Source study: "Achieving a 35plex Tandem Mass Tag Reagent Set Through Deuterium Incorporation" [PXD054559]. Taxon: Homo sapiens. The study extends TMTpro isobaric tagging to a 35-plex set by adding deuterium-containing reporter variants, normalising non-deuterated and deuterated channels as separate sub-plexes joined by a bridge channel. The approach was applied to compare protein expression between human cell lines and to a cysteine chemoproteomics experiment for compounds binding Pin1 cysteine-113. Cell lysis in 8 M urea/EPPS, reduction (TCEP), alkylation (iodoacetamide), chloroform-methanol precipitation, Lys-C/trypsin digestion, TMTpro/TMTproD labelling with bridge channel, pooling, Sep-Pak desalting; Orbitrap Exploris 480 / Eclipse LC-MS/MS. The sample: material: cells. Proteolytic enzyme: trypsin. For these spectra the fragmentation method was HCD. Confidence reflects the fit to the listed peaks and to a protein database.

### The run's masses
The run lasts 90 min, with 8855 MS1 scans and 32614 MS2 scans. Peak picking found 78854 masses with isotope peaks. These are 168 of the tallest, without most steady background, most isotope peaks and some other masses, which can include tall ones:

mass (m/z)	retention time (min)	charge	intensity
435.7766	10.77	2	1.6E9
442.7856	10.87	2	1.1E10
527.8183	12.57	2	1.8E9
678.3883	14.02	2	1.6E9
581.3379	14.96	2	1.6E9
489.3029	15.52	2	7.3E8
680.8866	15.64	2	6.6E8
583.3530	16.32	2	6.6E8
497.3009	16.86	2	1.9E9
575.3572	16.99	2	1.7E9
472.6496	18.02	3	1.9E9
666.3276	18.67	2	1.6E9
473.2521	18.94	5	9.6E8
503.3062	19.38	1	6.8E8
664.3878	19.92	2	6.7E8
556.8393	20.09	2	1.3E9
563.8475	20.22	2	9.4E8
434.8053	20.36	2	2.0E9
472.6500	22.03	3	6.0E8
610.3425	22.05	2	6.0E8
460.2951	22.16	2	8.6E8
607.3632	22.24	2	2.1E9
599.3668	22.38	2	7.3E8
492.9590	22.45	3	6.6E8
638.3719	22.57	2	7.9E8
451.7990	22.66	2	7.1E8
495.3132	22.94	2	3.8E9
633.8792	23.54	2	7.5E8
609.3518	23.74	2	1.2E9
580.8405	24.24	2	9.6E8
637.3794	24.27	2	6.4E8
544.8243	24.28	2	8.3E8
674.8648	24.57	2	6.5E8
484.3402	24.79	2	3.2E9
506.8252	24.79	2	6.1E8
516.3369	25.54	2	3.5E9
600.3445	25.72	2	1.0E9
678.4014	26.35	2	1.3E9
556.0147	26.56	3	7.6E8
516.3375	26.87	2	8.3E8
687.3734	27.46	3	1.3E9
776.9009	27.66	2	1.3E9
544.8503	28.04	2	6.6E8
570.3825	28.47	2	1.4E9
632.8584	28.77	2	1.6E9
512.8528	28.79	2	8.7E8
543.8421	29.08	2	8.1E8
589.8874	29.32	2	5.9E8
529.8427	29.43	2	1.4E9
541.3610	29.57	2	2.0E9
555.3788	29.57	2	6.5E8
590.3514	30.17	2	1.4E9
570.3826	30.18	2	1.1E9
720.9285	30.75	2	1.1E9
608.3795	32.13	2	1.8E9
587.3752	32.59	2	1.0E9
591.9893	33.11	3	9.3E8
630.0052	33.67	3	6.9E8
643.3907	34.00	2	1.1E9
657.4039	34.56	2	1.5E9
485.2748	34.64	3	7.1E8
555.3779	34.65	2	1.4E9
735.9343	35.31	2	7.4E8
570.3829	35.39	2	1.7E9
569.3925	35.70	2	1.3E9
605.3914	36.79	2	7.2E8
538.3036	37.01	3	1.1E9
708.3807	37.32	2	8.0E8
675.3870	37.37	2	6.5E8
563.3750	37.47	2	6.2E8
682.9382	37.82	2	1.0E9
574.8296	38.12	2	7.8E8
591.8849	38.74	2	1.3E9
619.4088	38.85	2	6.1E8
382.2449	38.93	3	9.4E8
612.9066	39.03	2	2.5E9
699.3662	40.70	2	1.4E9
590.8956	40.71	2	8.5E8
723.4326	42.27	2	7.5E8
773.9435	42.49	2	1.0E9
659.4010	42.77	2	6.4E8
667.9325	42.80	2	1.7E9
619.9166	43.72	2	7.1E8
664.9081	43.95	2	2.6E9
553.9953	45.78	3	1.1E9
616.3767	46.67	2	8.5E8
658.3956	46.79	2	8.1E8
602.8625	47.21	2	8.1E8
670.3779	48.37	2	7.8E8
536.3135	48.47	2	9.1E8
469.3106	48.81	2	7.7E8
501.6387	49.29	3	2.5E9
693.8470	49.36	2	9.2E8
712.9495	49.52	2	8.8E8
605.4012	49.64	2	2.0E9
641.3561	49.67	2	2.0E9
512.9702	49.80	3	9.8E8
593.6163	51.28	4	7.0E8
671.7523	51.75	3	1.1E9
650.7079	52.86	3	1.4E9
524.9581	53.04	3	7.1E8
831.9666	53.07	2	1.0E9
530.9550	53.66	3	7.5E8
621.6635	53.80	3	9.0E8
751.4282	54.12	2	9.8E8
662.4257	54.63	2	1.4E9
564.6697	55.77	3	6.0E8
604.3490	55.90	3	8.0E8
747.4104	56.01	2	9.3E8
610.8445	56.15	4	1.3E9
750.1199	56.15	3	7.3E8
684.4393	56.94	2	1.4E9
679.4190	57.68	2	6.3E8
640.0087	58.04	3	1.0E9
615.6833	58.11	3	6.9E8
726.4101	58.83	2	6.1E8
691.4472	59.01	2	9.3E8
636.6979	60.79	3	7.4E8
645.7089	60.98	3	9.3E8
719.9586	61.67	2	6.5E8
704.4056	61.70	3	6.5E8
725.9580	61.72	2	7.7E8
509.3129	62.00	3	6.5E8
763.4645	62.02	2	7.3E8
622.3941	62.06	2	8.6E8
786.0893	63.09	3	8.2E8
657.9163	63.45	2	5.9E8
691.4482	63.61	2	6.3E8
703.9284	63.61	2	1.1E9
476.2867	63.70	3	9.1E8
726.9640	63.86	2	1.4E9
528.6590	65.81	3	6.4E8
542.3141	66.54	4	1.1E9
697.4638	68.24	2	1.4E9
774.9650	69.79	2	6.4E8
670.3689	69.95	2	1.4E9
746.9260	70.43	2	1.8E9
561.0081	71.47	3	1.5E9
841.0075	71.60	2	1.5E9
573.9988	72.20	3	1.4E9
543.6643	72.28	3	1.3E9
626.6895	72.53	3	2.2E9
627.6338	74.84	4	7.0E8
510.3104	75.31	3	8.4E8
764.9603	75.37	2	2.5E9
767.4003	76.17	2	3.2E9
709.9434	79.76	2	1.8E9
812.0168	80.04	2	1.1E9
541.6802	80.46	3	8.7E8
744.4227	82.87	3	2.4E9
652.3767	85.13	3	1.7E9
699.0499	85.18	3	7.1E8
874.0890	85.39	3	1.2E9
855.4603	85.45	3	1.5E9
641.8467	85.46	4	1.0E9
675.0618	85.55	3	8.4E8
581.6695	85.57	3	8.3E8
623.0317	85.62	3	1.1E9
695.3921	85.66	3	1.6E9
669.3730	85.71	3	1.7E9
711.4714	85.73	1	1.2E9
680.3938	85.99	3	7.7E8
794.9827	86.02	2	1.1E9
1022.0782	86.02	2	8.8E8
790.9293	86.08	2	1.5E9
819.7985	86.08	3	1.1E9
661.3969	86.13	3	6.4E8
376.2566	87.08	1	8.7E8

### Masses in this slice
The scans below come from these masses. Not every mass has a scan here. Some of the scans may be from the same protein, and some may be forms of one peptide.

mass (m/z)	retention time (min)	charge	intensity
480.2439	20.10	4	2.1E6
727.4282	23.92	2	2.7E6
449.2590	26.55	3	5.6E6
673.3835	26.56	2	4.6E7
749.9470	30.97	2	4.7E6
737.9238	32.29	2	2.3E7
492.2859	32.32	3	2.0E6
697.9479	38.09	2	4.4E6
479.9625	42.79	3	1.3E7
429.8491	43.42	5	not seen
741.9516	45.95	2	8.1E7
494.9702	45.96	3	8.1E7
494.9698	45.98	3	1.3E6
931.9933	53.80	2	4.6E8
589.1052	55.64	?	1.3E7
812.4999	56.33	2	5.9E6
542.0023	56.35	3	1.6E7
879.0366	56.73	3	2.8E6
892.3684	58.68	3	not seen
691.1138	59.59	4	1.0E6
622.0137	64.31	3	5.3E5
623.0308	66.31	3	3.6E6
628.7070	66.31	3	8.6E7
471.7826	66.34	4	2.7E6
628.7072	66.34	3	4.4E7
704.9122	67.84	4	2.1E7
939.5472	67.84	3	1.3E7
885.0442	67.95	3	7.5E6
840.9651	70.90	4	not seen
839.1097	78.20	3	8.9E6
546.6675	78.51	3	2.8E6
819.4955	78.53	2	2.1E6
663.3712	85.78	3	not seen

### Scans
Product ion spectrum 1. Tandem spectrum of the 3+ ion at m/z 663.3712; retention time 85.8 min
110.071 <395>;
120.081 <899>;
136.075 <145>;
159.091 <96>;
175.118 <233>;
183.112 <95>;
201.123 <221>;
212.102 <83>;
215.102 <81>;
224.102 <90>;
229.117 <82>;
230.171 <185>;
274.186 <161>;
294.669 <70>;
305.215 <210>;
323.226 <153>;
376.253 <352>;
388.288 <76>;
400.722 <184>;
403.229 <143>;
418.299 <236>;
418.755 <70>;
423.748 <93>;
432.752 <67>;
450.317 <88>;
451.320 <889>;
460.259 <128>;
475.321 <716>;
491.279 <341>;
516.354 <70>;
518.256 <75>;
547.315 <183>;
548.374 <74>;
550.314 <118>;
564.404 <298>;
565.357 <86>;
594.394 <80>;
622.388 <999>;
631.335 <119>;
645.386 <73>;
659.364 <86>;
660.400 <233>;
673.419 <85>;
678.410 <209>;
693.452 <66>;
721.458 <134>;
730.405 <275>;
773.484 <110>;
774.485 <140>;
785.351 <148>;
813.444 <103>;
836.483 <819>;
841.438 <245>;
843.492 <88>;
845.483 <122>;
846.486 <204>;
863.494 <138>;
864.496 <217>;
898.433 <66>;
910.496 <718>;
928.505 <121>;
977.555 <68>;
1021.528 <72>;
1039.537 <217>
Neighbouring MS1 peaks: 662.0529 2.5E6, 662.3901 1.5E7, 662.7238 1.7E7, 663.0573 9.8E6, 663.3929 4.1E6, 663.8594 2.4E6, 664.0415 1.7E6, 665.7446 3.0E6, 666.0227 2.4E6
Suggested sequence: (+304.21)-AVFVDLEPT(-18.01)VIDEVR
Estimated probability: 0.85
Source protein: Tubulin alpha-1A chain (TUBA1A, Q71U36) (or a close relative)
Ions assigned: b3 at 622.388, imm(F) at 120.081, b5 at 836.483, y8 at 910.496, b2 at 475.321, b1 at 376.253, y6 at 730.405, y1 at 175.118, internal DL-CO at 201.123, y9 at 1039.537, cleaved tag at 305.215, y2 at 274.186, y3 at 403.229, b4 at 721.458, y5 at 631.335, y7 at 813.444, internal T(-18.01)V at 183.112, internal DL at 229.117, internal VD at 215.102, a3 at 594.394, y4 at 518.256, y9-H2O at 1021.528

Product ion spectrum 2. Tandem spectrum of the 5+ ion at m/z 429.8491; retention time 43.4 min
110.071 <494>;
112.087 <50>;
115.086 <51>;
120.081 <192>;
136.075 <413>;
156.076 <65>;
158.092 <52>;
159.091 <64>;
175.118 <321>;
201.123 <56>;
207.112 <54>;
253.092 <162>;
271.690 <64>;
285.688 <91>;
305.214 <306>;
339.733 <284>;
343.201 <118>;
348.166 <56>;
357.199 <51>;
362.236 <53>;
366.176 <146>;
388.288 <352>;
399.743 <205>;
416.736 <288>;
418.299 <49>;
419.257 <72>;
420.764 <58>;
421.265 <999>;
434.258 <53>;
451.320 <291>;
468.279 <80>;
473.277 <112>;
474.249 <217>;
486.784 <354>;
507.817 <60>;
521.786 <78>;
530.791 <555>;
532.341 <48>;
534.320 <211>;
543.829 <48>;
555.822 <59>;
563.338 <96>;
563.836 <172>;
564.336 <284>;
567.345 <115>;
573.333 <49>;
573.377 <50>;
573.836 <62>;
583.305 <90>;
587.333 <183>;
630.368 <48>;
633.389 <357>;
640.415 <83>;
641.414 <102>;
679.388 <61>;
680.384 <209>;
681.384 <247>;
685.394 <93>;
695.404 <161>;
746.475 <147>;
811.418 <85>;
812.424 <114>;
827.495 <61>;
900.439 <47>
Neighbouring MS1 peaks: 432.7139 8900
Suggested sequence: LDHK(+304.21)FDLMYAK(+304.21)R
Estimated probability: 0.99
Source protein: Tubulin alpha-1A chain (TUBA1A, Q71U36) (or a close relative)
Ions assigned: y4^2+ at 421.265, b6^2+ at 530.791, imm(H) at 110.071, imm(Y) at 136.075, y5^2+ at 486.784, y1 at 175.118, cleaved tag at 305.214, y3^2+ at 339.733, b4^2+ at 399.743, imm(F) at 120.081, b7^2+ at 587.333, internal DH at 253.092, internal K(+304.21)FD at 695.404, b3 at 366.176, b5^2+ at 473.277, internal DHK(+304.21) at 685.394, b6-H2O^2+ at 521.786, a2 at 201.123, b3-H2O at 348.166, y1-NH3 at 158.092, imm(R-NH3) at 112.087

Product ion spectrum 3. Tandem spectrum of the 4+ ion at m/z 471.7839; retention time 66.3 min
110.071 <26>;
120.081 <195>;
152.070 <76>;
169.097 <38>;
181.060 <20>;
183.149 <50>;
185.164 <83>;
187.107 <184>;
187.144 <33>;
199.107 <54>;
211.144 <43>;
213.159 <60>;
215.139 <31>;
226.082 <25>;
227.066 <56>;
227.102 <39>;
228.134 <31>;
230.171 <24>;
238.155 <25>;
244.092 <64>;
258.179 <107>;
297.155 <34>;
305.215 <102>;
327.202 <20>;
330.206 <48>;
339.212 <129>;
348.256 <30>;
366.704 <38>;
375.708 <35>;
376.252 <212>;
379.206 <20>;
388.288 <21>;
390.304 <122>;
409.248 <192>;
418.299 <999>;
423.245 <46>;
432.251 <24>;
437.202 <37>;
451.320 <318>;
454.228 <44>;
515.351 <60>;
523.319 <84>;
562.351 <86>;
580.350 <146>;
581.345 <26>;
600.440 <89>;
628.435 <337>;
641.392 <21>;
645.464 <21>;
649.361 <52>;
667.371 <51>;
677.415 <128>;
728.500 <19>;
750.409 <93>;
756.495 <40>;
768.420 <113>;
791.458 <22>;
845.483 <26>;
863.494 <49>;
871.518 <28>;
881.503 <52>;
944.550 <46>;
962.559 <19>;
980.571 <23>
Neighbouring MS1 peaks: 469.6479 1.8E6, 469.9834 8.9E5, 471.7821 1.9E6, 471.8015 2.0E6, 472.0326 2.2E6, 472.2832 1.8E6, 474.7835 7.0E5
Suggested sequence: (+304.21)-AFGSTIVINPEK(+304.21)
Estimated probability: 0.99
Source protein: Cullin-4B (CUL4B, Q13620)
Ions assigned: y1 at 451.320, b1 at 376.252, imm(F) at 120.081, y3^2+ at 339.212, y3 at 677.415, b5 at 768.420, cleaved tag at 305.215, b5-H2O at 750.409, y2-H2O at 562.351, b2 at 523.319, b6 at 881.503, b4-H2O at 649.361, b4 at 667.371, b6-H2O at 863.494, y3-H2O^2+ at 330.206, internal INPE at 454.228, a1 at 348.256, b7 at 980.571, y4 at 791.458, internal VIN at 327.202, b7-H2O at 962.559

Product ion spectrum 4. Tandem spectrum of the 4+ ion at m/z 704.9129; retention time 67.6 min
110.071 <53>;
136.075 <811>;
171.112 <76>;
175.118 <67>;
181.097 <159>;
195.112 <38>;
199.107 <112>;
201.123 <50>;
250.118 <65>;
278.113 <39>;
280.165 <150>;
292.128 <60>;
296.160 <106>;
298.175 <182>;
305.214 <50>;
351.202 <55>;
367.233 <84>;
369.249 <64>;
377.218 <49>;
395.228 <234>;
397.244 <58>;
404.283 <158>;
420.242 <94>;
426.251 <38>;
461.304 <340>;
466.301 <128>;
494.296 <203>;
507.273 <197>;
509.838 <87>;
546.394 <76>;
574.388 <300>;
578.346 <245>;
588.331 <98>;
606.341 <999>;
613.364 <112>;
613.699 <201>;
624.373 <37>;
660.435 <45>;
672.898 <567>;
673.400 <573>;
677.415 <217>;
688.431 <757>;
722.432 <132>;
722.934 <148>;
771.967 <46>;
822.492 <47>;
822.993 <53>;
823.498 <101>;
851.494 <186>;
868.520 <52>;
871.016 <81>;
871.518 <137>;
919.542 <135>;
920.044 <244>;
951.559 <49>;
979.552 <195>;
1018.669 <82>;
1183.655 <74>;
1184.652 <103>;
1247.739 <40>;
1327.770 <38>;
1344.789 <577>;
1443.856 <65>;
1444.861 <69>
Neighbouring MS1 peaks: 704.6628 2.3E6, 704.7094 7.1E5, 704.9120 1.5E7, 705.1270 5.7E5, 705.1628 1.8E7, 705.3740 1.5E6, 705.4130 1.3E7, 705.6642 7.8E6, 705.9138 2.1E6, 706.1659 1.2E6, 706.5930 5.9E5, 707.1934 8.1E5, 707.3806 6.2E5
Suggested sequence: (+304.21)-VGINYQPPTVVPGGDLAK(+304.21)VQR
Estimated probability: 0.99
Source protein: Tubulin alpha-1A chain (TUBA1A, Q71U36) (or a close relative)
Ions assigned: imm(Y) at 136.075, b4 at 688.431, y10 at 1344.789, y10^2+ iso1 at 673.400, y10^2+ at 672.898, b2 at 461.304, b3 at 574.388, y15^2+ iso1 at 920.044, internal PPTV at 395.228, internal PPTVV at 494.296, y15^3+ iso1 at 613.699, b6 at 979.552, b5 at 851.494, internal PTV at 298.175, internal PT-H2O at 181.097, b1 at 404.283, internal PTV-H2O at 280.165, y11^2+ iso1 at 722.934, y14^2+ iso1 at 871.518, y15^2+ at 919.542, y11^2+ at 722.432, y15^3+ at 613.364, internal PT at 199.107, internal PPT at 296.160, a5 at 823.498, y6^2+ at 509.838, y6 at 1018.669, y14^2+ at 871.016, internal GI at 171.112, a3 at 546.394, y11 iso1 at 1444.861, y1 at 175.118, y11 at 1443.856, internal NY-CO at 250.118, internal YQ at 292.128, internal PTVV at 397.244, y13^2+ iso1 at 822.993, internal TV at 201.123, cleaved tag at 305.214, a6 at 951.559, y13^2+ at 822.492, y12^2+ at 771.967, a4 at 660.435, y9 at 1247.739, internal NY at 278.113, y10-NH3 at 1327.770, internal PP at 195.112, y9^2+ at 624.373

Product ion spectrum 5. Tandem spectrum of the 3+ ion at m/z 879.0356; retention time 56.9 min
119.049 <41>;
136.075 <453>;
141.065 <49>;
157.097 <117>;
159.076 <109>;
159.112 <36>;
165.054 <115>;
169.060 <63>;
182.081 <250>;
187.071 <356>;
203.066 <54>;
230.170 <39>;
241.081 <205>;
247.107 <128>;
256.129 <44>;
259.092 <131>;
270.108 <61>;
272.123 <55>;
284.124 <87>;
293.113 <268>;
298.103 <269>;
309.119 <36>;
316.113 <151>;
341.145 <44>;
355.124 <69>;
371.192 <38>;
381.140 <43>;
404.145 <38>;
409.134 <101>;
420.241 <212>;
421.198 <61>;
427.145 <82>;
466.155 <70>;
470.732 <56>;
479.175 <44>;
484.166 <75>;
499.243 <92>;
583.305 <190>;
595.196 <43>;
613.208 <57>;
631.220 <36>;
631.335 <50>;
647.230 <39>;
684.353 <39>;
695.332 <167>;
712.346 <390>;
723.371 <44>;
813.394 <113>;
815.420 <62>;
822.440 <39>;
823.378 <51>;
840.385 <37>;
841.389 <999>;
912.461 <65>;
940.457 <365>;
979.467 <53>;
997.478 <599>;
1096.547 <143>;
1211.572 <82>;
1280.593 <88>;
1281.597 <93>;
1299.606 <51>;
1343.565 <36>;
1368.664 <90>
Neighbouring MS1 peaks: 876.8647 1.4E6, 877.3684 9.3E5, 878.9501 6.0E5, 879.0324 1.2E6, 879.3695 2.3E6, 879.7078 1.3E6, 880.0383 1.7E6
Suggested sequence: (+304.21)-DYEEVGVDSVEGEGEEEGEE(-18.01)Y
Estimated probability: 0.50
Next best: (+304.21)-DYEEVGVDSVEGEGEEEGE(-18.01)EY (confidence 0.25)
The peaks do not settle the modification site.
Source protein: Tubulin alpha-1A chain (TUBA1A, Q71U36) (or a close relative), if the peptide is right
Ions assigned, taking the likeliest candidate: b4 at 841.389, b6 at 997.478, imm(Y) at 136.075, b3 at 712.346, b5 at 940.457, internal EG at 187.071, internal GEE(-18.01) at 298.103, y2 at 293.113, y1 at 182.081, b1 at 420.241, internal EE(-18.01) at 241.081, b2 at 583.305, internal EGE at 316.113, b7 at 1096.547, internal EE at 259.092, internal VG at 157.097, a4 at 813.394, internal EG-CO at 159.076, b9-H2O iso1 at 1281.597, b9-H2O at 1280.593, b8 at 1211.572, internal EGEE(-18.01) at 427.145, a5 at 912.461, internal EG-H2O at 169.060, internal GVD at 272.123, internal DS at 203.066, b6-H2O at 979.467, b4-H2O at 823.378, y4 at 479.175, a3 at 684.353, internal VGVD at 371.192, y3-H2O at 404.145

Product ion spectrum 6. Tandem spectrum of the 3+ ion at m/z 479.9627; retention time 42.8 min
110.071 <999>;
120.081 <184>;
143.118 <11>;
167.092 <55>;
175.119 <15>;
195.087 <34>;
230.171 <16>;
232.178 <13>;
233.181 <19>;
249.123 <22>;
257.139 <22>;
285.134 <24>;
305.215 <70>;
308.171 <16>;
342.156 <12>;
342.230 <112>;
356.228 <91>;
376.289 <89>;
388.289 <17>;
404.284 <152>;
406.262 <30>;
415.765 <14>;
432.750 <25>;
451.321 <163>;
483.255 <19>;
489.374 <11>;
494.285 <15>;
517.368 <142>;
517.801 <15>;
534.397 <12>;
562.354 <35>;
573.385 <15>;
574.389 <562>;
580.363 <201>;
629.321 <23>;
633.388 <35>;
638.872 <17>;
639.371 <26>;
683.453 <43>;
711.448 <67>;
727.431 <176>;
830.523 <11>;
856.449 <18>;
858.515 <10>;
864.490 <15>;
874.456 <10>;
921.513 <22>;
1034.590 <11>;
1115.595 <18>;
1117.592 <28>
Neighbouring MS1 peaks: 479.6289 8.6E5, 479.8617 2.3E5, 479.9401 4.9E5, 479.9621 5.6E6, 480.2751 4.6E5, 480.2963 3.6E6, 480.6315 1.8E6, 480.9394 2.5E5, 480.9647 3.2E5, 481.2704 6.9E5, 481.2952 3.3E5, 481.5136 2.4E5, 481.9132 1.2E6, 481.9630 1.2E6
Suggested sequence: (+304.21)-VLGHFEK(+304.21)
Estimated probability: 0.99
Source protein: Patatin-like phospholipase domain-containing protein 6 (PNPLA6, Q8IY17) (or a close relative)
Ions assigned: imm(H) at 110.071, b3 at 574.389, y2 at 580.363, imm(F) at 120.081, y3 at 727.431, y1 at 451.321, b1 at 404.284, b2 at 517.368, b4^2+ at 356.228, a1 at 376.289, cleaved tag at 305.215, b4 at 711.448, internal GH-CO at 167.092, a4 at 683.453, y2-H2O at 562.354, internal GH at 195.087, y4^2+ at 432.750, internal HF at 285.134, internal HF-CO at 257.139, y5 at 921.513, internal LGH at 308.171, b6^2+ at 494.285, y4 at 864.490, y6^2+ at 517.801, internal GHF at 342.156, y6 at 1034.590, a2 at 489.374, a5 at 830.523, b5 at 858.515

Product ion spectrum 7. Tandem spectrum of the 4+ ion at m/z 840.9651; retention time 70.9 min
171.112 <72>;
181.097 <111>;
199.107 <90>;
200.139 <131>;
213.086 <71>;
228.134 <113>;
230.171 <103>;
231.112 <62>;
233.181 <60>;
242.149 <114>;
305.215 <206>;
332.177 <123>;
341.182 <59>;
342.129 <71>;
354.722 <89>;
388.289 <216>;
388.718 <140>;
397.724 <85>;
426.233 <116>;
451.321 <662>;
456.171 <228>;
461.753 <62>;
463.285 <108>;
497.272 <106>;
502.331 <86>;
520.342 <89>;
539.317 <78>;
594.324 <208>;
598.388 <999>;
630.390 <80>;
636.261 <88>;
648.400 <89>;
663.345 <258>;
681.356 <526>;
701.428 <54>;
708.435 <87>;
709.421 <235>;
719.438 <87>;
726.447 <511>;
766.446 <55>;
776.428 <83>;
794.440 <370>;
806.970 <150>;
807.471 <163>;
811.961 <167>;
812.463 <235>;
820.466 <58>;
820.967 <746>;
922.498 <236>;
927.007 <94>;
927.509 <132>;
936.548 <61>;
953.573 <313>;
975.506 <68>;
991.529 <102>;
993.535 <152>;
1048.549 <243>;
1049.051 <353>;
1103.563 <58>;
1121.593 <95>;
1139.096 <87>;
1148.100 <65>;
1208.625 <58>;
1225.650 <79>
Suggested sequence: no peptide assigned

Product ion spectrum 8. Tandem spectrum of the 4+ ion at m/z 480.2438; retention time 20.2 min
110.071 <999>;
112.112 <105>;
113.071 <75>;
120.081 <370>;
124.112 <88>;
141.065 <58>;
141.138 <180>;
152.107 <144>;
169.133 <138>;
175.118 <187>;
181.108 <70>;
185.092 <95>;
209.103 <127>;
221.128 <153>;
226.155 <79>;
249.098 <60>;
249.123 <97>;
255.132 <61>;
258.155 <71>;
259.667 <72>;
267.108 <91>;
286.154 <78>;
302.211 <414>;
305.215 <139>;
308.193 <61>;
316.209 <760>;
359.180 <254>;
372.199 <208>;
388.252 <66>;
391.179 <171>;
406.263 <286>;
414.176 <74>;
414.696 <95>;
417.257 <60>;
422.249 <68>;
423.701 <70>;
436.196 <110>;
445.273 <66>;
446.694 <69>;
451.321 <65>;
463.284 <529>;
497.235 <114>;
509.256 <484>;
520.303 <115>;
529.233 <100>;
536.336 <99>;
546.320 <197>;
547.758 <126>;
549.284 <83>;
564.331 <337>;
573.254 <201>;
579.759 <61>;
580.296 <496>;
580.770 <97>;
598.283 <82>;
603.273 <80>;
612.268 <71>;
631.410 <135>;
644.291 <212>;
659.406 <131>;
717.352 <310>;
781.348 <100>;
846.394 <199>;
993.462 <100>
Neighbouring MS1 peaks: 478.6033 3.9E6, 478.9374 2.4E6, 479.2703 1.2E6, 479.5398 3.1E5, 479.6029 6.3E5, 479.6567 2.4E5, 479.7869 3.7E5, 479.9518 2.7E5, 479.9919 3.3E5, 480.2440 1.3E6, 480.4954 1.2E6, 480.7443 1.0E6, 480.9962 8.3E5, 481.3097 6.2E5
Suggested sequence: no confident match

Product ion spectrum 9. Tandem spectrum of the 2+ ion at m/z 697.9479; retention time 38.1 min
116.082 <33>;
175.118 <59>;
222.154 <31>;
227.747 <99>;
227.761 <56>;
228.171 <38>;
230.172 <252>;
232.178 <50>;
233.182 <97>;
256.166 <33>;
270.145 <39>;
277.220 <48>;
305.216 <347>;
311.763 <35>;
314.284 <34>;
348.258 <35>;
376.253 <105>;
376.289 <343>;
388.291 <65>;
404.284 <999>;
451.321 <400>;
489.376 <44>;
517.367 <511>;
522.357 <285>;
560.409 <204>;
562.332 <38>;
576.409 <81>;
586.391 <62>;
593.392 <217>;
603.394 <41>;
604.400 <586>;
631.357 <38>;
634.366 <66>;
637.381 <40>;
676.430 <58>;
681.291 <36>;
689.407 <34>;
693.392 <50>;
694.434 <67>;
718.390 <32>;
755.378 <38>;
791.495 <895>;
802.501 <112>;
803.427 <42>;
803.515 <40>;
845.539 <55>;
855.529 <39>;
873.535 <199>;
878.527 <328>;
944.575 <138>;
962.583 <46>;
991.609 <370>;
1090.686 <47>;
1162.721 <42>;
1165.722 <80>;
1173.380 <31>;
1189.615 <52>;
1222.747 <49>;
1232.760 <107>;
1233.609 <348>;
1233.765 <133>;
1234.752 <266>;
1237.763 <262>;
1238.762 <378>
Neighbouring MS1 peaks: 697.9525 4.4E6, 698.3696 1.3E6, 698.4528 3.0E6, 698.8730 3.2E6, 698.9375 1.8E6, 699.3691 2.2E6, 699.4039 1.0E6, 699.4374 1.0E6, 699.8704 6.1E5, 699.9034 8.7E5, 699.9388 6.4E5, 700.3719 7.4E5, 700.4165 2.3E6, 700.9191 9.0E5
Suggested sequence: (+304.21)-VLSPTAAK(+304.21)
Estimated probability: 0.99
Source protein: Serine/threonine-protein phosphatase 1 regulatory subunit 10 (PPP1R10, Q96QC0)
Ions assigned: b1 at 404.284, y5 at 791.495, b3 at 604.400, b2 at 517.367, y1 at 451.321, y7 at 991.609, cleaved tag at 305.216, a1 at 376.289, y6 at 878.527, y2 at 522.357, y3 at 593.392, b6 at 873.535, b7 at 944.575, b5 at 802.501, a3 at 576.409, y4 at 694.434, b3-H2O at 586.391, y4-H2O at 676.430, a6 at 845.539, a2 at 489.376, internal PTA at 270.145, b6-H2O at 855.529

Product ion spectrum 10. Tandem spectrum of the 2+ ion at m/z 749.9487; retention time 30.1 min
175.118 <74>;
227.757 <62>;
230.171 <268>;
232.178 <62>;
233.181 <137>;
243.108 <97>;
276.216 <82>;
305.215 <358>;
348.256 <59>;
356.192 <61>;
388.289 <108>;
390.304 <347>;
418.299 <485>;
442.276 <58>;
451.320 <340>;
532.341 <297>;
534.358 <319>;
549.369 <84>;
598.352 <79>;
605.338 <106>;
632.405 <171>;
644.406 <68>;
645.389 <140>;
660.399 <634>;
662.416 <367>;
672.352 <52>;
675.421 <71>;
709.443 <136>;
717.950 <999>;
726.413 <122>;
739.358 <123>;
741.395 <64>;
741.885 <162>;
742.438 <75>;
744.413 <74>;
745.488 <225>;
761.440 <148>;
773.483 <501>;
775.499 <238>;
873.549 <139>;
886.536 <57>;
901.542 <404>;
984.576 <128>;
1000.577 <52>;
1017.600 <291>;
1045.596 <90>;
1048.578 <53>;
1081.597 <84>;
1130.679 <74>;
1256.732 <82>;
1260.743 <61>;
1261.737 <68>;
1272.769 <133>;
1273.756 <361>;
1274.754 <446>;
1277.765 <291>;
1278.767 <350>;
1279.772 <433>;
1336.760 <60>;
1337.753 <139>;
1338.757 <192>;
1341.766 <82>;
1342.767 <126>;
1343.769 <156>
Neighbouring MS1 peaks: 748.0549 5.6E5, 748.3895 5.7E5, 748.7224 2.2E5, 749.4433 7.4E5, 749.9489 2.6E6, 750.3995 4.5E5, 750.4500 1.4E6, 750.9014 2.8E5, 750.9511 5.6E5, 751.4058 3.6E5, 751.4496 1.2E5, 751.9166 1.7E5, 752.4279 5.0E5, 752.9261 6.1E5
Suggested sequence: (+304.21)-INQIQM(+15.99)K(+304.21)
Estimated probability: 0.99
Source protein: Cullin-4B (CUL4B, Q13620) (or a close relative)
Ions assigned: prec-CH4SO^2+ at 717.950, b3 at 660.399, b4 at 773.483, b1 at 418.299, b5 at 901.542, y3-CH4SO at 662.416, cleaved tag at 305.215, a1 at 390.304, y1 at 451.320, y2-CH4SO at 534.358, b2 at 532.341, y6-CH4SO at 1017.600, y4-CH4SO at 775.499, a4 at 745.488, a3 at 632.405, a5 at 873.549, b6-CH4SO at 984.576, y3 at 726.413, y6 at 1081.597, y2 at 598.352, internal NQI at 356.192, b6 at 1048.578

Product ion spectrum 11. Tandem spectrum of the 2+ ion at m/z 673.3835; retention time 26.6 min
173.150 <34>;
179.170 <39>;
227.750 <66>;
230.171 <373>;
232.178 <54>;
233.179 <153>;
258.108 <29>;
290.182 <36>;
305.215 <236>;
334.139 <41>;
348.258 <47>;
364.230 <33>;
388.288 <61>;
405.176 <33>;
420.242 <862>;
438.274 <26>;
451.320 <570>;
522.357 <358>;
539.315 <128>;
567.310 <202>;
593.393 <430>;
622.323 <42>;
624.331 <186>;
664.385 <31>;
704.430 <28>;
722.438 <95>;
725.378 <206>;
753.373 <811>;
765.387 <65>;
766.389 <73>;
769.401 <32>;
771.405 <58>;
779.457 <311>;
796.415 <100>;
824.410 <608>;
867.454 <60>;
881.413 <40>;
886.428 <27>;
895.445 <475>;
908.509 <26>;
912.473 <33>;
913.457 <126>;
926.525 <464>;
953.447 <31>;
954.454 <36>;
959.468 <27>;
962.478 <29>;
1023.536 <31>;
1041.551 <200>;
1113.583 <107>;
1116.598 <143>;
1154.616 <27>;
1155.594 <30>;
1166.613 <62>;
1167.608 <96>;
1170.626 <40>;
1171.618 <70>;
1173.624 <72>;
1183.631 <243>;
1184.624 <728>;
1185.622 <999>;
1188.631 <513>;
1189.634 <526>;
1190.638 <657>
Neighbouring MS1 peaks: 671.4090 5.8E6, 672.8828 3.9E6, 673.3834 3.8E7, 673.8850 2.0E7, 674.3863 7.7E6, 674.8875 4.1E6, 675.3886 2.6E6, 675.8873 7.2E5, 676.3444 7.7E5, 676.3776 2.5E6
Suggested sequence: (+304.21)-DFGEAAK(+304.21)
Estimated probability: 0.99
Source protein: Serine/threonine-protein phosphatase 1 regulatory subunit 10 (PPP1R10, Q96QC0) (or a close relative)
Ions assigned: b1 at 420.242, b4 at 753.373, b5 at 824.410, y1 at 451.320, b6 at 895.445, y6 at 926.525, y3 at 593.393, y2 at 522.357, y5 at 779.457, cleaved tag at 305.215, a4 at 725.378, b2 at 567.310, b3 at 624.331, a2 at 539.315, a5 at 796.415, y4 at 722.438, a6 at 867.454, internal FGE at 334.139, internal FGEA at 405.176, prec-H2O^2+ at 664.385, internal GEA at 258.108, y4-H2O at 704.430, y6-H2O at 908.509

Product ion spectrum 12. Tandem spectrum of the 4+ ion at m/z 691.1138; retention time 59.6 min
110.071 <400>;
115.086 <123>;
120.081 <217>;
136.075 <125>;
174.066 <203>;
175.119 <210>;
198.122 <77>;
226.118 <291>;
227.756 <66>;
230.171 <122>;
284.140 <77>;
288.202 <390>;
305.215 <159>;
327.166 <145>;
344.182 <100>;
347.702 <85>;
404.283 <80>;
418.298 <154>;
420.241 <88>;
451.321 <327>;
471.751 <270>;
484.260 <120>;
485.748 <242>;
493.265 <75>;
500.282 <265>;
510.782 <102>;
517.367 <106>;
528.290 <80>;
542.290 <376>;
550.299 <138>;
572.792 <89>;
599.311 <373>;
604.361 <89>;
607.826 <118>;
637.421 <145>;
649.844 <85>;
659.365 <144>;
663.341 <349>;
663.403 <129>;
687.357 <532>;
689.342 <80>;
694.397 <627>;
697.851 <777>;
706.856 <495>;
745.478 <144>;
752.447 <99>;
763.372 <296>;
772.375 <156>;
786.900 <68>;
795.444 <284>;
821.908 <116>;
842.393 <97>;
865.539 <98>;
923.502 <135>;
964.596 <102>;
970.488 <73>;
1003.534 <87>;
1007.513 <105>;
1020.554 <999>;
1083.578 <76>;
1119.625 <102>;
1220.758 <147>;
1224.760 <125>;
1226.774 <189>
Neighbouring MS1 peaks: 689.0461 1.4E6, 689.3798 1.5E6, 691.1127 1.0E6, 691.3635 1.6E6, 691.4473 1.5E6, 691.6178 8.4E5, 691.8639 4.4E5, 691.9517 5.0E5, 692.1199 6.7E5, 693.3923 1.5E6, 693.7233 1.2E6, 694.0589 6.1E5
Suggested sequence: (+304.21)-MNHPWINQSMVVPQTPLHTAR
Estimated probability: 0.99
Source protein: MAP kinase-activated protein kinase 3 (MAPKAPK3, Q16644)
Ions assigned: y9 at 1020.554, b9-H2O^2+ at 697.851, y6 at 694.397, b3 at 687.357, b9^2+ at 706.856, imm(H) at 110.071, b6^2+ at 542.290, b7^2+ at 599.311, b8^2+ at 663.341, b10-H2O^2+ at 763.372, internal PQ at 226.118, y7 at 795.444, b5^2+ at 485.748, y1 at 175.119, cleaved tag at 305.215, b10^2+ at 772.375, internal PQT at 327.166, a3 at 659.365, b2 at 550.299, y8 at 923.502, y4 at 484.260, b11^2+ at 821.908, y10 at 1119.625, y9^2+ at 510.782, b3^2+ at 344.182, y9-NH3 at 1003.534, y6^2+ at 347.702, internal PQ-CO at 198.122, internal PW at 284.140, b6 at 1083.578, b5 at 970.488

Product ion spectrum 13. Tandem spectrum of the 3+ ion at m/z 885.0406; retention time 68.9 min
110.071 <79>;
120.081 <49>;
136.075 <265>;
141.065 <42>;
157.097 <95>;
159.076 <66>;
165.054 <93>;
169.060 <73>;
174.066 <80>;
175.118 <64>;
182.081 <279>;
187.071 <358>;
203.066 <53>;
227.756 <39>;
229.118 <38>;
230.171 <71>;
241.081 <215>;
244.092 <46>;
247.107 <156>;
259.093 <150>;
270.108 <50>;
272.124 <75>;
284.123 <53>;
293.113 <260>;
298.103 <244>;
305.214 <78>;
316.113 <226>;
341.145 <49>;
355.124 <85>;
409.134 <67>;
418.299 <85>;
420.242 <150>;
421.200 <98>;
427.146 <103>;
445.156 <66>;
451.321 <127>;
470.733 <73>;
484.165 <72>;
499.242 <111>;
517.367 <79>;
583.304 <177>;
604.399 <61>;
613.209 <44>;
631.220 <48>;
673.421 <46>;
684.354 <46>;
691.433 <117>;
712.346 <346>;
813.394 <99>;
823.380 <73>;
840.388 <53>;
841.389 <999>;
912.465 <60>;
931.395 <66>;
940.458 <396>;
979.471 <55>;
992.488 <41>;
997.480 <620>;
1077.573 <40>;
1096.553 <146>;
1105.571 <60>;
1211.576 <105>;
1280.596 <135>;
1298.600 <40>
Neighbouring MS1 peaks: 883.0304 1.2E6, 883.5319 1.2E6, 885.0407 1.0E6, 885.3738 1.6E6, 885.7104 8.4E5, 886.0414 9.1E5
Suggested sequence: (+304.21)-DYEEVGVDSVEGEGEEEGEEY
Estimated probability: 0.99
Source protein: Tubulin alpha-1A chain (TUBA1A, Q71U36) (or a close relative)
Ions assigned: b4 at 841.389, b6 at 997.480, b5 at 940.458, internal EG at 187.071, b3 at 712.346, y1 at 182.081, imm(Y) at 136.075, y2-H2O at 293.113, internal EGE-H2O at 298.103, internal EGE at 316.113, internal EE-H2O at 241.081, b2 at 583.304, internal EE at 259.093, b1 at 420.242, b7 at 1096.553, b9-H2O at 1280.596, b8 at 1211.576, a4 at 813.394, internal VG at 157.097, cleaved tag at 305.214, internal GVD at 272.124, b4-H2O at 823.380, internal EG-H2O at 169.060, internal EG-CO at 159.076, internal EGEE at 445.156, a5 at 912.465, b6-H2O at 979.471, internal DS at 203.066, internal GEG at 244.092, a3 at 684.354, b9 at 1298.600, internal EV at 229.118

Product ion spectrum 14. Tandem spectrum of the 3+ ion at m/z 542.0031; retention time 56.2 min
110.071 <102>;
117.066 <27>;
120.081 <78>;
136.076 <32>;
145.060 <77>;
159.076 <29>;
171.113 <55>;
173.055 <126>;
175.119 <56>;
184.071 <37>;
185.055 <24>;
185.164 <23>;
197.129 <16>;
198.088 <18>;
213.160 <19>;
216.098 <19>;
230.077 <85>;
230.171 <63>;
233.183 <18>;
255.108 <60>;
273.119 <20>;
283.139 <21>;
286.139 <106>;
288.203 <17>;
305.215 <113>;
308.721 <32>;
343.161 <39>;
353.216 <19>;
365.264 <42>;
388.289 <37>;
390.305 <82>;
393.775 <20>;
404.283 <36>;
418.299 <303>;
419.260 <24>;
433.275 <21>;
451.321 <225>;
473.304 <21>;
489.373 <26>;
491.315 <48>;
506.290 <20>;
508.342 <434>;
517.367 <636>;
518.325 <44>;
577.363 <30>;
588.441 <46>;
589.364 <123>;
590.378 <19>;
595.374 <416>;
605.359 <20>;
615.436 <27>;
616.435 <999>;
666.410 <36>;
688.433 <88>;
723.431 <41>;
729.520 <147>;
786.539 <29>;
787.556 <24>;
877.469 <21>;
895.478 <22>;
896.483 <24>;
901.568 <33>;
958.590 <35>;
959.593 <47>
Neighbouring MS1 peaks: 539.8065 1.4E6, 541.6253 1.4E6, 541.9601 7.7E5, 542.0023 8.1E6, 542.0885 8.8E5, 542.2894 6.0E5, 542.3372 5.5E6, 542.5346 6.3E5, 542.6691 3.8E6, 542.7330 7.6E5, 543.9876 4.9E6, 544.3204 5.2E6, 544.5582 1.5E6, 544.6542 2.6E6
Suggested sequence: (+304.21)-IVVLGDGASGK(+304.21)
Estimated probability: 0.99
Source protein: Ras-related protein Rab-28 (RAB28, P51157)
Ions assigned: b3 at 616.435, b2 at 517.367, y2 at 508.342, y3 at 595.374, b1 at 418.299, y1 at 451.321, b4 at 729.520, internal GD at 173.055, cleaved tag at 305.215, internal LGD at 286.139, internal GDG at 230.077, a1 at 390.305, internal SG at 145.060, internal LG at 171.113, y2-NH3 at 491.315, a3 at 588.441, y5 at 723.431, internal LGDG at 343.161, y4 at 666.410, b7 at 958.590, b6 at 901.568, y3-H2O at 577.363, internal AS at 159.076, b5 at 786.539, internal SG-CO at 117.066, a2 at 489.373, y7 iso1 at 896.483, internal VL-CO at 185.164, y7 at 895.478, y7-H2O at 877.469, internal GASG at 273.119, internal VL at 213.160, y5-H2O^2+ at 353.216, internal GAS at 216.098, internal GAS-H2O at 198.088

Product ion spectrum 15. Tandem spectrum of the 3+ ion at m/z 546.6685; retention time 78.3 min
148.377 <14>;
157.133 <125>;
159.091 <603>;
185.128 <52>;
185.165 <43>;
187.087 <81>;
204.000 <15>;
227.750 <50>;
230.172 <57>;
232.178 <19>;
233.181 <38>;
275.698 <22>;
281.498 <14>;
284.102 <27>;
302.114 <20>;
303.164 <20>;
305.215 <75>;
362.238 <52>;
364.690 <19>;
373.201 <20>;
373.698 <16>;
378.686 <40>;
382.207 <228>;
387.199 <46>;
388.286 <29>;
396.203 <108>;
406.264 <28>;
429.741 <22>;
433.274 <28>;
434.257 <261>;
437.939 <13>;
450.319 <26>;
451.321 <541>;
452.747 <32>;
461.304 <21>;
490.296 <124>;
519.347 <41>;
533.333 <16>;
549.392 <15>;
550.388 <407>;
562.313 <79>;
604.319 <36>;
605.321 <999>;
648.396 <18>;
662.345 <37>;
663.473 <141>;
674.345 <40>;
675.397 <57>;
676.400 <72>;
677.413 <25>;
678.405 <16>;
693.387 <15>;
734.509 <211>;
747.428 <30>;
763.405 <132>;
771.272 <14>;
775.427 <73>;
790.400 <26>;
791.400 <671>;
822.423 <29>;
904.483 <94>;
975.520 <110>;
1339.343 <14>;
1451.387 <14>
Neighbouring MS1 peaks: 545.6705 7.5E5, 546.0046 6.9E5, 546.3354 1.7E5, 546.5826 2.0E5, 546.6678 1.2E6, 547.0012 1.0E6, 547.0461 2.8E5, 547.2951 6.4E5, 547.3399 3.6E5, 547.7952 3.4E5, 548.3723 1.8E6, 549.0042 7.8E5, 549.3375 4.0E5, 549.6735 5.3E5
Suggested sequence: (+304.21)-GQDWIALVK(+304.21)
Estimated probability: 0.99
Source protein: Isoform 2 of PHD finger protein 20-like protein 1 (PHF20L1, A8MW92-2)
Ions assigned: b3 at 605.321, b4 at 791.400, imm(W) at 159.091, y1 at 451.321, y2 at 550.388, y4 at 734.509, y3 at 663.473, a4 at 763.405, internal IA-CO at 157.133, b2 at 490.296, b6 at 975.520, b5 at 904.483, cleaved tag at 305.215, b1 at 362.238, internal IA at 185.128, y2^2+ at 275.698, internal DW at 302.114

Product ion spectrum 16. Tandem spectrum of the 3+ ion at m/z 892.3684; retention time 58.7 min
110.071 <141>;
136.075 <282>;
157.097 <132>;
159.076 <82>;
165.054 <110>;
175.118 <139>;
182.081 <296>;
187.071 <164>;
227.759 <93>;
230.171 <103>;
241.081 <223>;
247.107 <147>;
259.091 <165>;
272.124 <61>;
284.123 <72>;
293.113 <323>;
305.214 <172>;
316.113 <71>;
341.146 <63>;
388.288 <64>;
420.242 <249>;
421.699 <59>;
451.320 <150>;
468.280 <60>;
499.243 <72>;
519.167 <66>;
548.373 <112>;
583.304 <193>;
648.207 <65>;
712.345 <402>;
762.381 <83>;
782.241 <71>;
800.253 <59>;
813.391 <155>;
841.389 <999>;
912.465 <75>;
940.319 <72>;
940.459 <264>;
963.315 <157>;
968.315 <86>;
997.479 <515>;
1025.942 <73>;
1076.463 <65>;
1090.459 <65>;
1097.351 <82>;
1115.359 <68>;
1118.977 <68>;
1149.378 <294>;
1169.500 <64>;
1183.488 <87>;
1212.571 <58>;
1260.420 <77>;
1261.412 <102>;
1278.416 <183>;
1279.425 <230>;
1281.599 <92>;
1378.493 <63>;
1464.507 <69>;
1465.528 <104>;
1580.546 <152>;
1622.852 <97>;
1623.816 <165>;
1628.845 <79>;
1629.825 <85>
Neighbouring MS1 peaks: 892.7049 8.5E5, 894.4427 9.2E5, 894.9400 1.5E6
Relative to scan 13, this peptide measures about 21.98 Da heavier. The peaks in common include scan 13's b1, b2, b3, b4, b5, b6 and y1.
Suggested sequence: (+304.21)-DYEEVGVDSVEGEGEEEGEEY and a sodium ion in place of a proton (+21.982 Da), position not fixed by the fragments
Estimated probability: 0.90
Source protein: Tubulin alpha-1A chain (TUBA1A, Q71U36) (or a close relative)
Ions assigned: b4 at 841.389, b6 at 997.479, b3 at 712.345, y2-H2O at 293.113, y1 at 182.081, y10 at 1149.378, imm(Y) at 136.075, b5 at 940.459, b1 at 420.242, y11 iso1 at 1279.425, internal EE-H2O at 241.081, b2 at 583.304, y11 at 1278.416, cleaved tag at 305.214, internal EE at 259.091, internal EG at 187.071, y8 at 963.315, a4 at 813.391, internal VG at 157.097, internal EG-CO at 159.076, y11-H2O at 1260.420, a5 at 912.465, internal EGE at 316.113, y13 at 1464.507, y4 at 519.167, y5 at 648.207, internal GVD at 272.124

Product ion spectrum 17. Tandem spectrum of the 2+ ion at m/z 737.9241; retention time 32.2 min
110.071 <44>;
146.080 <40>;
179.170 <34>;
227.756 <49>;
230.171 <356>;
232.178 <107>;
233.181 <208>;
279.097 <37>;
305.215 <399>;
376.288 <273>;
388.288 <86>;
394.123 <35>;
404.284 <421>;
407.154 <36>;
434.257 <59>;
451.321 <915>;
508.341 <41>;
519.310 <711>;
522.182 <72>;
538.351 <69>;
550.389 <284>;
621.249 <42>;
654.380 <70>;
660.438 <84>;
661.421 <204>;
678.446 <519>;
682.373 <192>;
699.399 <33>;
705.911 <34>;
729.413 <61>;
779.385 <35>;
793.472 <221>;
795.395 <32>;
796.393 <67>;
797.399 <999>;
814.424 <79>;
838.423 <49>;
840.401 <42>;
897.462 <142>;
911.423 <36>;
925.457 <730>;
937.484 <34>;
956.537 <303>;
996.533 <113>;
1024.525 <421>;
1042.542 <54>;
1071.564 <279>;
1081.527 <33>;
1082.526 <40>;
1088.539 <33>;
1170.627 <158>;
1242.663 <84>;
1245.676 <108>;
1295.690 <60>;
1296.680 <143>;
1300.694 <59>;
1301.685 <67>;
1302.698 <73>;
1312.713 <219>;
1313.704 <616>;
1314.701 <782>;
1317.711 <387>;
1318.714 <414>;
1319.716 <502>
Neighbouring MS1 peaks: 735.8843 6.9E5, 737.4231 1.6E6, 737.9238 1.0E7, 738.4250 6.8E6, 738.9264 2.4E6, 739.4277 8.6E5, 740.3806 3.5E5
Suggested sequence: (+304.21)-VDYDQVK(+304.21)
Estimated probability: 0.99
Source protein: MAP kinase-activated protein kinase 3 (MAPKAPK3, Q16644)
Ions assigned: b4 at 797.399, y1 at 451.321, b5 at 925.457, b2 at 519.310, y3 at 678.446, b1 at 404.284, b6 at 1024.525, cleaved tag at 305.215, y5 at 956.537, y2 at 550.389, y6 at 1071.564, a1 at 376.288, y4 at 793.472, y3-NH3 at 661.421, b3 at 682.373, a5 at 897.462, a6 at 996.533, y3-H2O at 660.438, internal DYDQ at 522.182, a3 at 654.380, prec-NH3^2+ at 729.413, internal DY at 279.097, internal YDQ at 407.154, b4-H2O at 779.385, internal DYD at 394.123

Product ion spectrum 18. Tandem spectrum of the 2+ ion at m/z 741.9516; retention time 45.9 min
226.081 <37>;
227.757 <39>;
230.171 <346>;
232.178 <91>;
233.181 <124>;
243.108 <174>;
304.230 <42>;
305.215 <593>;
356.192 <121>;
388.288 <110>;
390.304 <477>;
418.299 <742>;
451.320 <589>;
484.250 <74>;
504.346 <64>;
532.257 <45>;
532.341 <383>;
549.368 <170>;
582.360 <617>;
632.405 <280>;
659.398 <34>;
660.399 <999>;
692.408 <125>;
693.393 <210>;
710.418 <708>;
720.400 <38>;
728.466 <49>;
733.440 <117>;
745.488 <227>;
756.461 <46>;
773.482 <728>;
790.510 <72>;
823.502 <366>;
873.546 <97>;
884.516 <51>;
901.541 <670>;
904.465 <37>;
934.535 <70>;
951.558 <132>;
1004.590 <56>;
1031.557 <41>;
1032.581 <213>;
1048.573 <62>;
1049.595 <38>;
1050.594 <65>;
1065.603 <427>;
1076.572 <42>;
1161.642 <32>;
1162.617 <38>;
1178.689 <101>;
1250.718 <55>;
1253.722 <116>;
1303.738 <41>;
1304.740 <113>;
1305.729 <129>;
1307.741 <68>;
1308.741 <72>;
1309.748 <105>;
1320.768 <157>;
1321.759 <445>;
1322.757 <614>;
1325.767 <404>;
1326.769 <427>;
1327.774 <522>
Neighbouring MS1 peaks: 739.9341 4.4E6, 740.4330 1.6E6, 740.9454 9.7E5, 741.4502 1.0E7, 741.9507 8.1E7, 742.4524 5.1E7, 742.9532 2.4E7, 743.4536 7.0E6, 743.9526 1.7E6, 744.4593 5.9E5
Compared with scan 10, the neutral mass is about 15.99 Da lighter. Recurring here: that scan's b1, b2, b3, b4, b5 and y1. Moved by the same mass: that scan's b6 to 1032.581, y2 to 582.360, y3 to 710.418, y6 to 1065.603.
Suggested sequence: (+304.21)-INQIQMK(+304.21)
Estimated probability: 0.99
Source protein: Cullin-4B (CUL4B, Q13620) (or a close relative)
Ions assigned: b3 at 660.399, b1 at 418.299, b4 at 773.482, y3 at 710.418, b5 at 901.541, y2 at 582.360, cleaved tag at 305.215, y1 at 451.320, a1 at 390.304, y6 at 1065.603, b2 at 532.341, y4 at 823.502, a3 at 632.405, a4 at 745.488, b6 at 1032.581, y3-NH3 at 693.393, internal NQ at 243.108, y5 at 951.558, y3-H2O at 692.408, internal NQI at 356.192, prec-NH3^2+ at 733.440, a5 at 873.546, internal NQIQ at 484.250, y5-NH3 at 934.535, a2 at 504.346, y6-NH3 at 1048.573, a6 at 1004.590, b5-NH3 at 884.516, b4-NH3 at 756.461

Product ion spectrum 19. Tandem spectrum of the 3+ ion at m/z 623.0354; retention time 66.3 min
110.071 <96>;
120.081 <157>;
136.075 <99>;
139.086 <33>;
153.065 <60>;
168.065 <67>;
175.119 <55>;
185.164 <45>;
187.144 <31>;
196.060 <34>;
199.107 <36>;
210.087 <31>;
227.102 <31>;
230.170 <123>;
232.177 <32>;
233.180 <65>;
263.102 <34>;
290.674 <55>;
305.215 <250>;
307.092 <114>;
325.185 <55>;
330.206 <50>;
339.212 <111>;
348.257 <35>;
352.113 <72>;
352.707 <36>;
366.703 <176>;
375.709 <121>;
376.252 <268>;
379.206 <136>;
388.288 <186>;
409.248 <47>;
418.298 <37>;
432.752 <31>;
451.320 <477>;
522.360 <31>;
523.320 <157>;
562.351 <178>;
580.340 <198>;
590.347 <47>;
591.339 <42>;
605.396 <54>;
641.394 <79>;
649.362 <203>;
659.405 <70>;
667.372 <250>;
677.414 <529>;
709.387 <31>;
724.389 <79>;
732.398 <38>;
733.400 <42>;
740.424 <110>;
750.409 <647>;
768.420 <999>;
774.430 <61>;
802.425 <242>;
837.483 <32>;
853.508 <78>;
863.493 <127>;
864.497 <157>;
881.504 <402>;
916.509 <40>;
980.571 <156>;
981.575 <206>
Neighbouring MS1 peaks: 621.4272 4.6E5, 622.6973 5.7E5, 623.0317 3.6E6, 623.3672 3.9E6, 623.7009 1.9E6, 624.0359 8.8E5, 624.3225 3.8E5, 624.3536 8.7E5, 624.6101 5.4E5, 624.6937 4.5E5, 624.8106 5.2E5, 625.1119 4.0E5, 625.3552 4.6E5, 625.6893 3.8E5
Suggested sequence: (+304.21)-AFGSTIVIN(-17.03)PEK(+304.21)
Estimated probability: 0.40
Source protein: Cullin-4B (CUL4B, Q13620), if the peptide is right
Ions assigned: b5 at 768.420, b5-H2O at 750.409, y3 at 677.414, y1 at 451.320, b6 at 881.504, b1 at 376.252, b4 at 667.372, cleaved tag at 305.215, b4-H2O at 649.362, b3 at 580.340, y2-H2O at 562.351, b2 at 523.320, imm(F) at 120.081, b7 at 980.571, y4-NH3^2+ at 379.206, b6-H2O at 863.493, y3^2+ at 339.212, a5 at 740.424, a6 at 853.508, y3-H2O at 659.405, y4 at 774.430, y3-H2O^2+ at 330.206, internal PE-CO at 199.107, a1 at 348.257, internal PE at 227.102

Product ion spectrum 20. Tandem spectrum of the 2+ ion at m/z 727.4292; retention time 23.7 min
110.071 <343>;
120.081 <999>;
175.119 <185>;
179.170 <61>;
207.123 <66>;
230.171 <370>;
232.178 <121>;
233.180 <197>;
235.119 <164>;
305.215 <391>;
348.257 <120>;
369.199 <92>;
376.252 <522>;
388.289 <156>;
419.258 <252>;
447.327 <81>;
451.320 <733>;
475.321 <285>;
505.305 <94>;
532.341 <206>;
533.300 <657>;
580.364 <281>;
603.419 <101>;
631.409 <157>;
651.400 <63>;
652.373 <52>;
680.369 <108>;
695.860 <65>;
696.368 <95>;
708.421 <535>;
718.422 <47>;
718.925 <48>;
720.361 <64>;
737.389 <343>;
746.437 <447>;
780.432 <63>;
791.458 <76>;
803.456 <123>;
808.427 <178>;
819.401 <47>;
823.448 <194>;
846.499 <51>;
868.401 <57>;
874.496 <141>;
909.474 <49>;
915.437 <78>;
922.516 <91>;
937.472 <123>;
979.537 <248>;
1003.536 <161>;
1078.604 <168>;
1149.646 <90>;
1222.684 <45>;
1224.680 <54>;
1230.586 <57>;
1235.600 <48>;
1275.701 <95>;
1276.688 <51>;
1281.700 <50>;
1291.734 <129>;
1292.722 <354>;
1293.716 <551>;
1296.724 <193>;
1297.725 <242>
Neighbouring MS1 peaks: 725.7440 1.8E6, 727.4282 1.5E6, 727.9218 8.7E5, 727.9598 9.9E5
Suggested sequence: (+304.21)-AVGVDGAEK(+304.21)
Estimated probability: 0.99
Source protein: Isoform 2 of PHD finger protein 20-like protein 1 (PHF20L1, A8MW92-2) (or a close relative)
Ions assigned: y1 at 451.320, y4 at 708.421, b1 at 376.252, b5 at 746.437, cleaved tag at 305.215, b2 at 475.321, y2 at 580.364, y7 at 979.537, b3 at 532.341, y5 at 823.448, y8 at 1078.604, b8 at 1003.536, b4 at 631.409, b7 at 874.496, b6 at 803.456, a1 at 348.257, a4 at 603.419, y6 at 922.516, a2 at 447.327, y3 at 651.400, a7 at 846.499, prec-H2O^2+ iso1 at 718.925, prec-H2O^2+ at 718.422

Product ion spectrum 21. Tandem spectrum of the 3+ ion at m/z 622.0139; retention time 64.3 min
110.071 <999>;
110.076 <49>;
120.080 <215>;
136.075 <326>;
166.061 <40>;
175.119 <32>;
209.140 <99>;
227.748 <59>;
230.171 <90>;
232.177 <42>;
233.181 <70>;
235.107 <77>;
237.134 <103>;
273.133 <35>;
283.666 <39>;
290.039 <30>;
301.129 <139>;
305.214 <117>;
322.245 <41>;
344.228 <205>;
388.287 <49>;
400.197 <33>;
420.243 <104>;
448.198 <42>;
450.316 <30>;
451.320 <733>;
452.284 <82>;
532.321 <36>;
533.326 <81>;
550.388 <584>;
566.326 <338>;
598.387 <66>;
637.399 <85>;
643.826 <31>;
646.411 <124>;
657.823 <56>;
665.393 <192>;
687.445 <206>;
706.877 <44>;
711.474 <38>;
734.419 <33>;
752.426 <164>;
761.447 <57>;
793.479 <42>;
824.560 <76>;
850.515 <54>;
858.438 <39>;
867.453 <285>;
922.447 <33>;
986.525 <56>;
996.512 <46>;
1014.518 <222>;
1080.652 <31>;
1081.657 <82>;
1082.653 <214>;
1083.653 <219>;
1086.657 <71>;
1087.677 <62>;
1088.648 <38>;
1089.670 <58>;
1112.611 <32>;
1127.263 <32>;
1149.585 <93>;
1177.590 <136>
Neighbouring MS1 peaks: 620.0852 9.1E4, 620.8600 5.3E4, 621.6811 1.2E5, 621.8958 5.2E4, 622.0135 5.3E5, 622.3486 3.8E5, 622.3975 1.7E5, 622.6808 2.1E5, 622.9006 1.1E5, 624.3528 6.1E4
Suggested sequence: (+304.21)-FNVSN(+0.98)FYHVK(+304.21)
Estimated probability: 0.99
Source protein: RING-type E3 ubiquitin-protein ligase PPIL2 (PPIL2, Q13356)
Ions assigned: imm(H) at 110.071, y1 at 451.320, y2 at 550.388, b2 at 566.326, imm(Y) at 136.075, b5 at 867.453, b6 at 1014.518, imm(F) at 120.080, y3 at 687.445, y3^2+ at 344.228, b3 at 665.393, b4 at 752.426, internal YH at 301.129, b7 at 1177.590, cleaved tag at 305.214, internal HV at 237.134, internal HV-CO at 209.140, a7 at 1149.585, a3 at 637.399, b1 at 452.284, b8^2+ at 657.823, a6 at 986.525, y4 at 850.515, b6-H2O at 996.512, y9^2+ at 706.877, internal FYH at 448.198, internal YH-CO at 273.133, b4-H2O at 734.419, internal YHV at 400.197, y6 at 1112.611

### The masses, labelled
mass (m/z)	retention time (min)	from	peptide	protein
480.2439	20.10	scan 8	unknown	-
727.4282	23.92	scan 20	(+304.21)-AVGVDGAEK(+304.21)	PHF20L1 (or a close relative)
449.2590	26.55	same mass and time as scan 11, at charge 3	(+304.21)-DFGEAAK(+304.21)	PPP1R10 (or a close relative)
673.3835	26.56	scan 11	(+304.21)-DFGEAAK(+304.21)	PPP1R10 (or a close relative)
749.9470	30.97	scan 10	(+304.21)-INQIQM(+15.99)K(+304.21)	CUL4B (or a close relative)
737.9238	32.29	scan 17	(+304.21)-VDYDQVK(+304.21)	MAPKAPK3
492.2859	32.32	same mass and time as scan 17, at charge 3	(+304.21)-VDYDQVK(+304.21)	MAPKAPK3
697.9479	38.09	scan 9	(+304.21)-VLSPTAAK(+304.21)	PPP1R10
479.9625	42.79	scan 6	(+304.21)-VLGHFEK(+304.21)	PNPLA6 (or a close relative)
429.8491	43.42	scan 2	LDHK(+304.21)FDLMYAK(+304.21)R	TUBA1A (or a close relative)
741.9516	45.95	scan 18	(+304.21)-INQIQMK(+304.21)	CUL4B (or a close relative)
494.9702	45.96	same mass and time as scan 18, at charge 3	(+304.21)-INQIQMK(+304.21)	CUL4B (or a close relative)
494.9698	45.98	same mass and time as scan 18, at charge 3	(+304.21)-INQIQMK(+304.21)	CUL4B (or a close relative)
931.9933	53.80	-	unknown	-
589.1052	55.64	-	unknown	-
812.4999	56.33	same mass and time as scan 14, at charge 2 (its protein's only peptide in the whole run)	(+304.21)-IVVLGDGASGK(+304.21)	RAB28 (rests on one peptide)
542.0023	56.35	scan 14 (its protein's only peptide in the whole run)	(+304.21)-IVVLGDGASGK(+304.21)	RAB28 (rests on one peptide)
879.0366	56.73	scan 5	(+304.21)-DYEEVGVDSVEGEGEEEGEE(-18.01)Y (only a guess)	TUBA1A (or a close relative), if the peptide is right
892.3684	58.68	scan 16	(+304.21)-DYEEVGVDSVEGEGEEEGEEY plus a sodium ion in place of a proton (+21.982 Da), site not determined	TUBA1A (or a close relative)
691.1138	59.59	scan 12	(+304.21)-MNHPWINQSMVVPQTPLHTAR	MAPKAPK3
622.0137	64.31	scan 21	(+304.21)-FNVSN(+0.98)FYHVK(+304.21)	PPIL2
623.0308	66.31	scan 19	(+304.21)-AFGSTIVIN(-17.03)PEK(+304.21) (only a guess)	CUL4B, if the peptide is right
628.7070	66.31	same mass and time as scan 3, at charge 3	(+304.21)-AFGSTIVINPEK(+304.21)	CUL4B
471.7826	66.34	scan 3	(+304.21)-AFGSTIVINPEK(+304.21)	CUL4B
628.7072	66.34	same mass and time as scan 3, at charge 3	(+304.21)-AFGSTIVINPEK(+304.21)	CUL4B
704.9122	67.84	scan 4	(+304.21)-VGINYQPPTVVPGGDLAK(+304.21)VQR	TUBA1A (or a close relative)
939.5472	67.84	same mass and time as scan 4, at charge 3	(+304.21)-VGINYQPPTVVPGGDLAK(+304.21)VQR	TUBA1A (or a close relative)
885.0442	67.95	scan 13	(+304.21)-DYEEVGVDSVEGEGEEEGEEY	TUBA1A (or a close relative)
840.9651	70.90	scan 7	unknown	-
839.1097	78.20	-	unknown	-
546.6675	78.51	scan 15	(+304.21)-GQDWIALVK(+304.21)	PHF20L1
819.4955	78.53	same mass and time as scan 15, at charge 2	(+304.21)-GQDWIALVK(+304.21)	PHF20L1
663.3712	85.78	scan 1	(+304.21)-AVFVDLEPT(-18.01)VIDEVR	TUBA1A (or a close relative)

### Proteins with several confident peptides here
- Scans 1, 2, 4, 13 and 16: 4 peptides of Tubulin alpha-1A chain (TUBA1A, Q71U36). These scans cover residues 65-79, 353-373, 391-402 and 431-451 of its 451 residues. Each could also come from a close relative. Scan 5 may belong here too.
- Scans 3, 10 and 18: 2 peptides of Cullin-4B (CUL4B, Q13620). These scans cover residues 500-511 and 823-829 of its 913 residues. 1 of the peptides could also come from a close relative. Scan 19 may belong here too.
- Scans 9 and 11: 2 peptides of Serine/threonine-protein phosphatase 1 regulatory subunit 10 (PPP1R10, Q96QC0). These scans cover residues 311-318 and 428-434 of its 940 residues. 1 of the peptides could also come from a close relative.
- Scans 12 and 17: 2 peptides of MAP kinase-activated protein kinase 3 (MAPKAPK3, Q16644). These scans cover residues 299-319 and 344-350 of its 382 residues.
- Scans 15 and 20: 2 peptides of Isoform 2 of PHD finger protein 20-like protein 1 (PHF20L1, A8MW92-2). These scans cover residues 142-150 and 263-271 of its 285 residues. 1 of the peptides could also come from a close relative.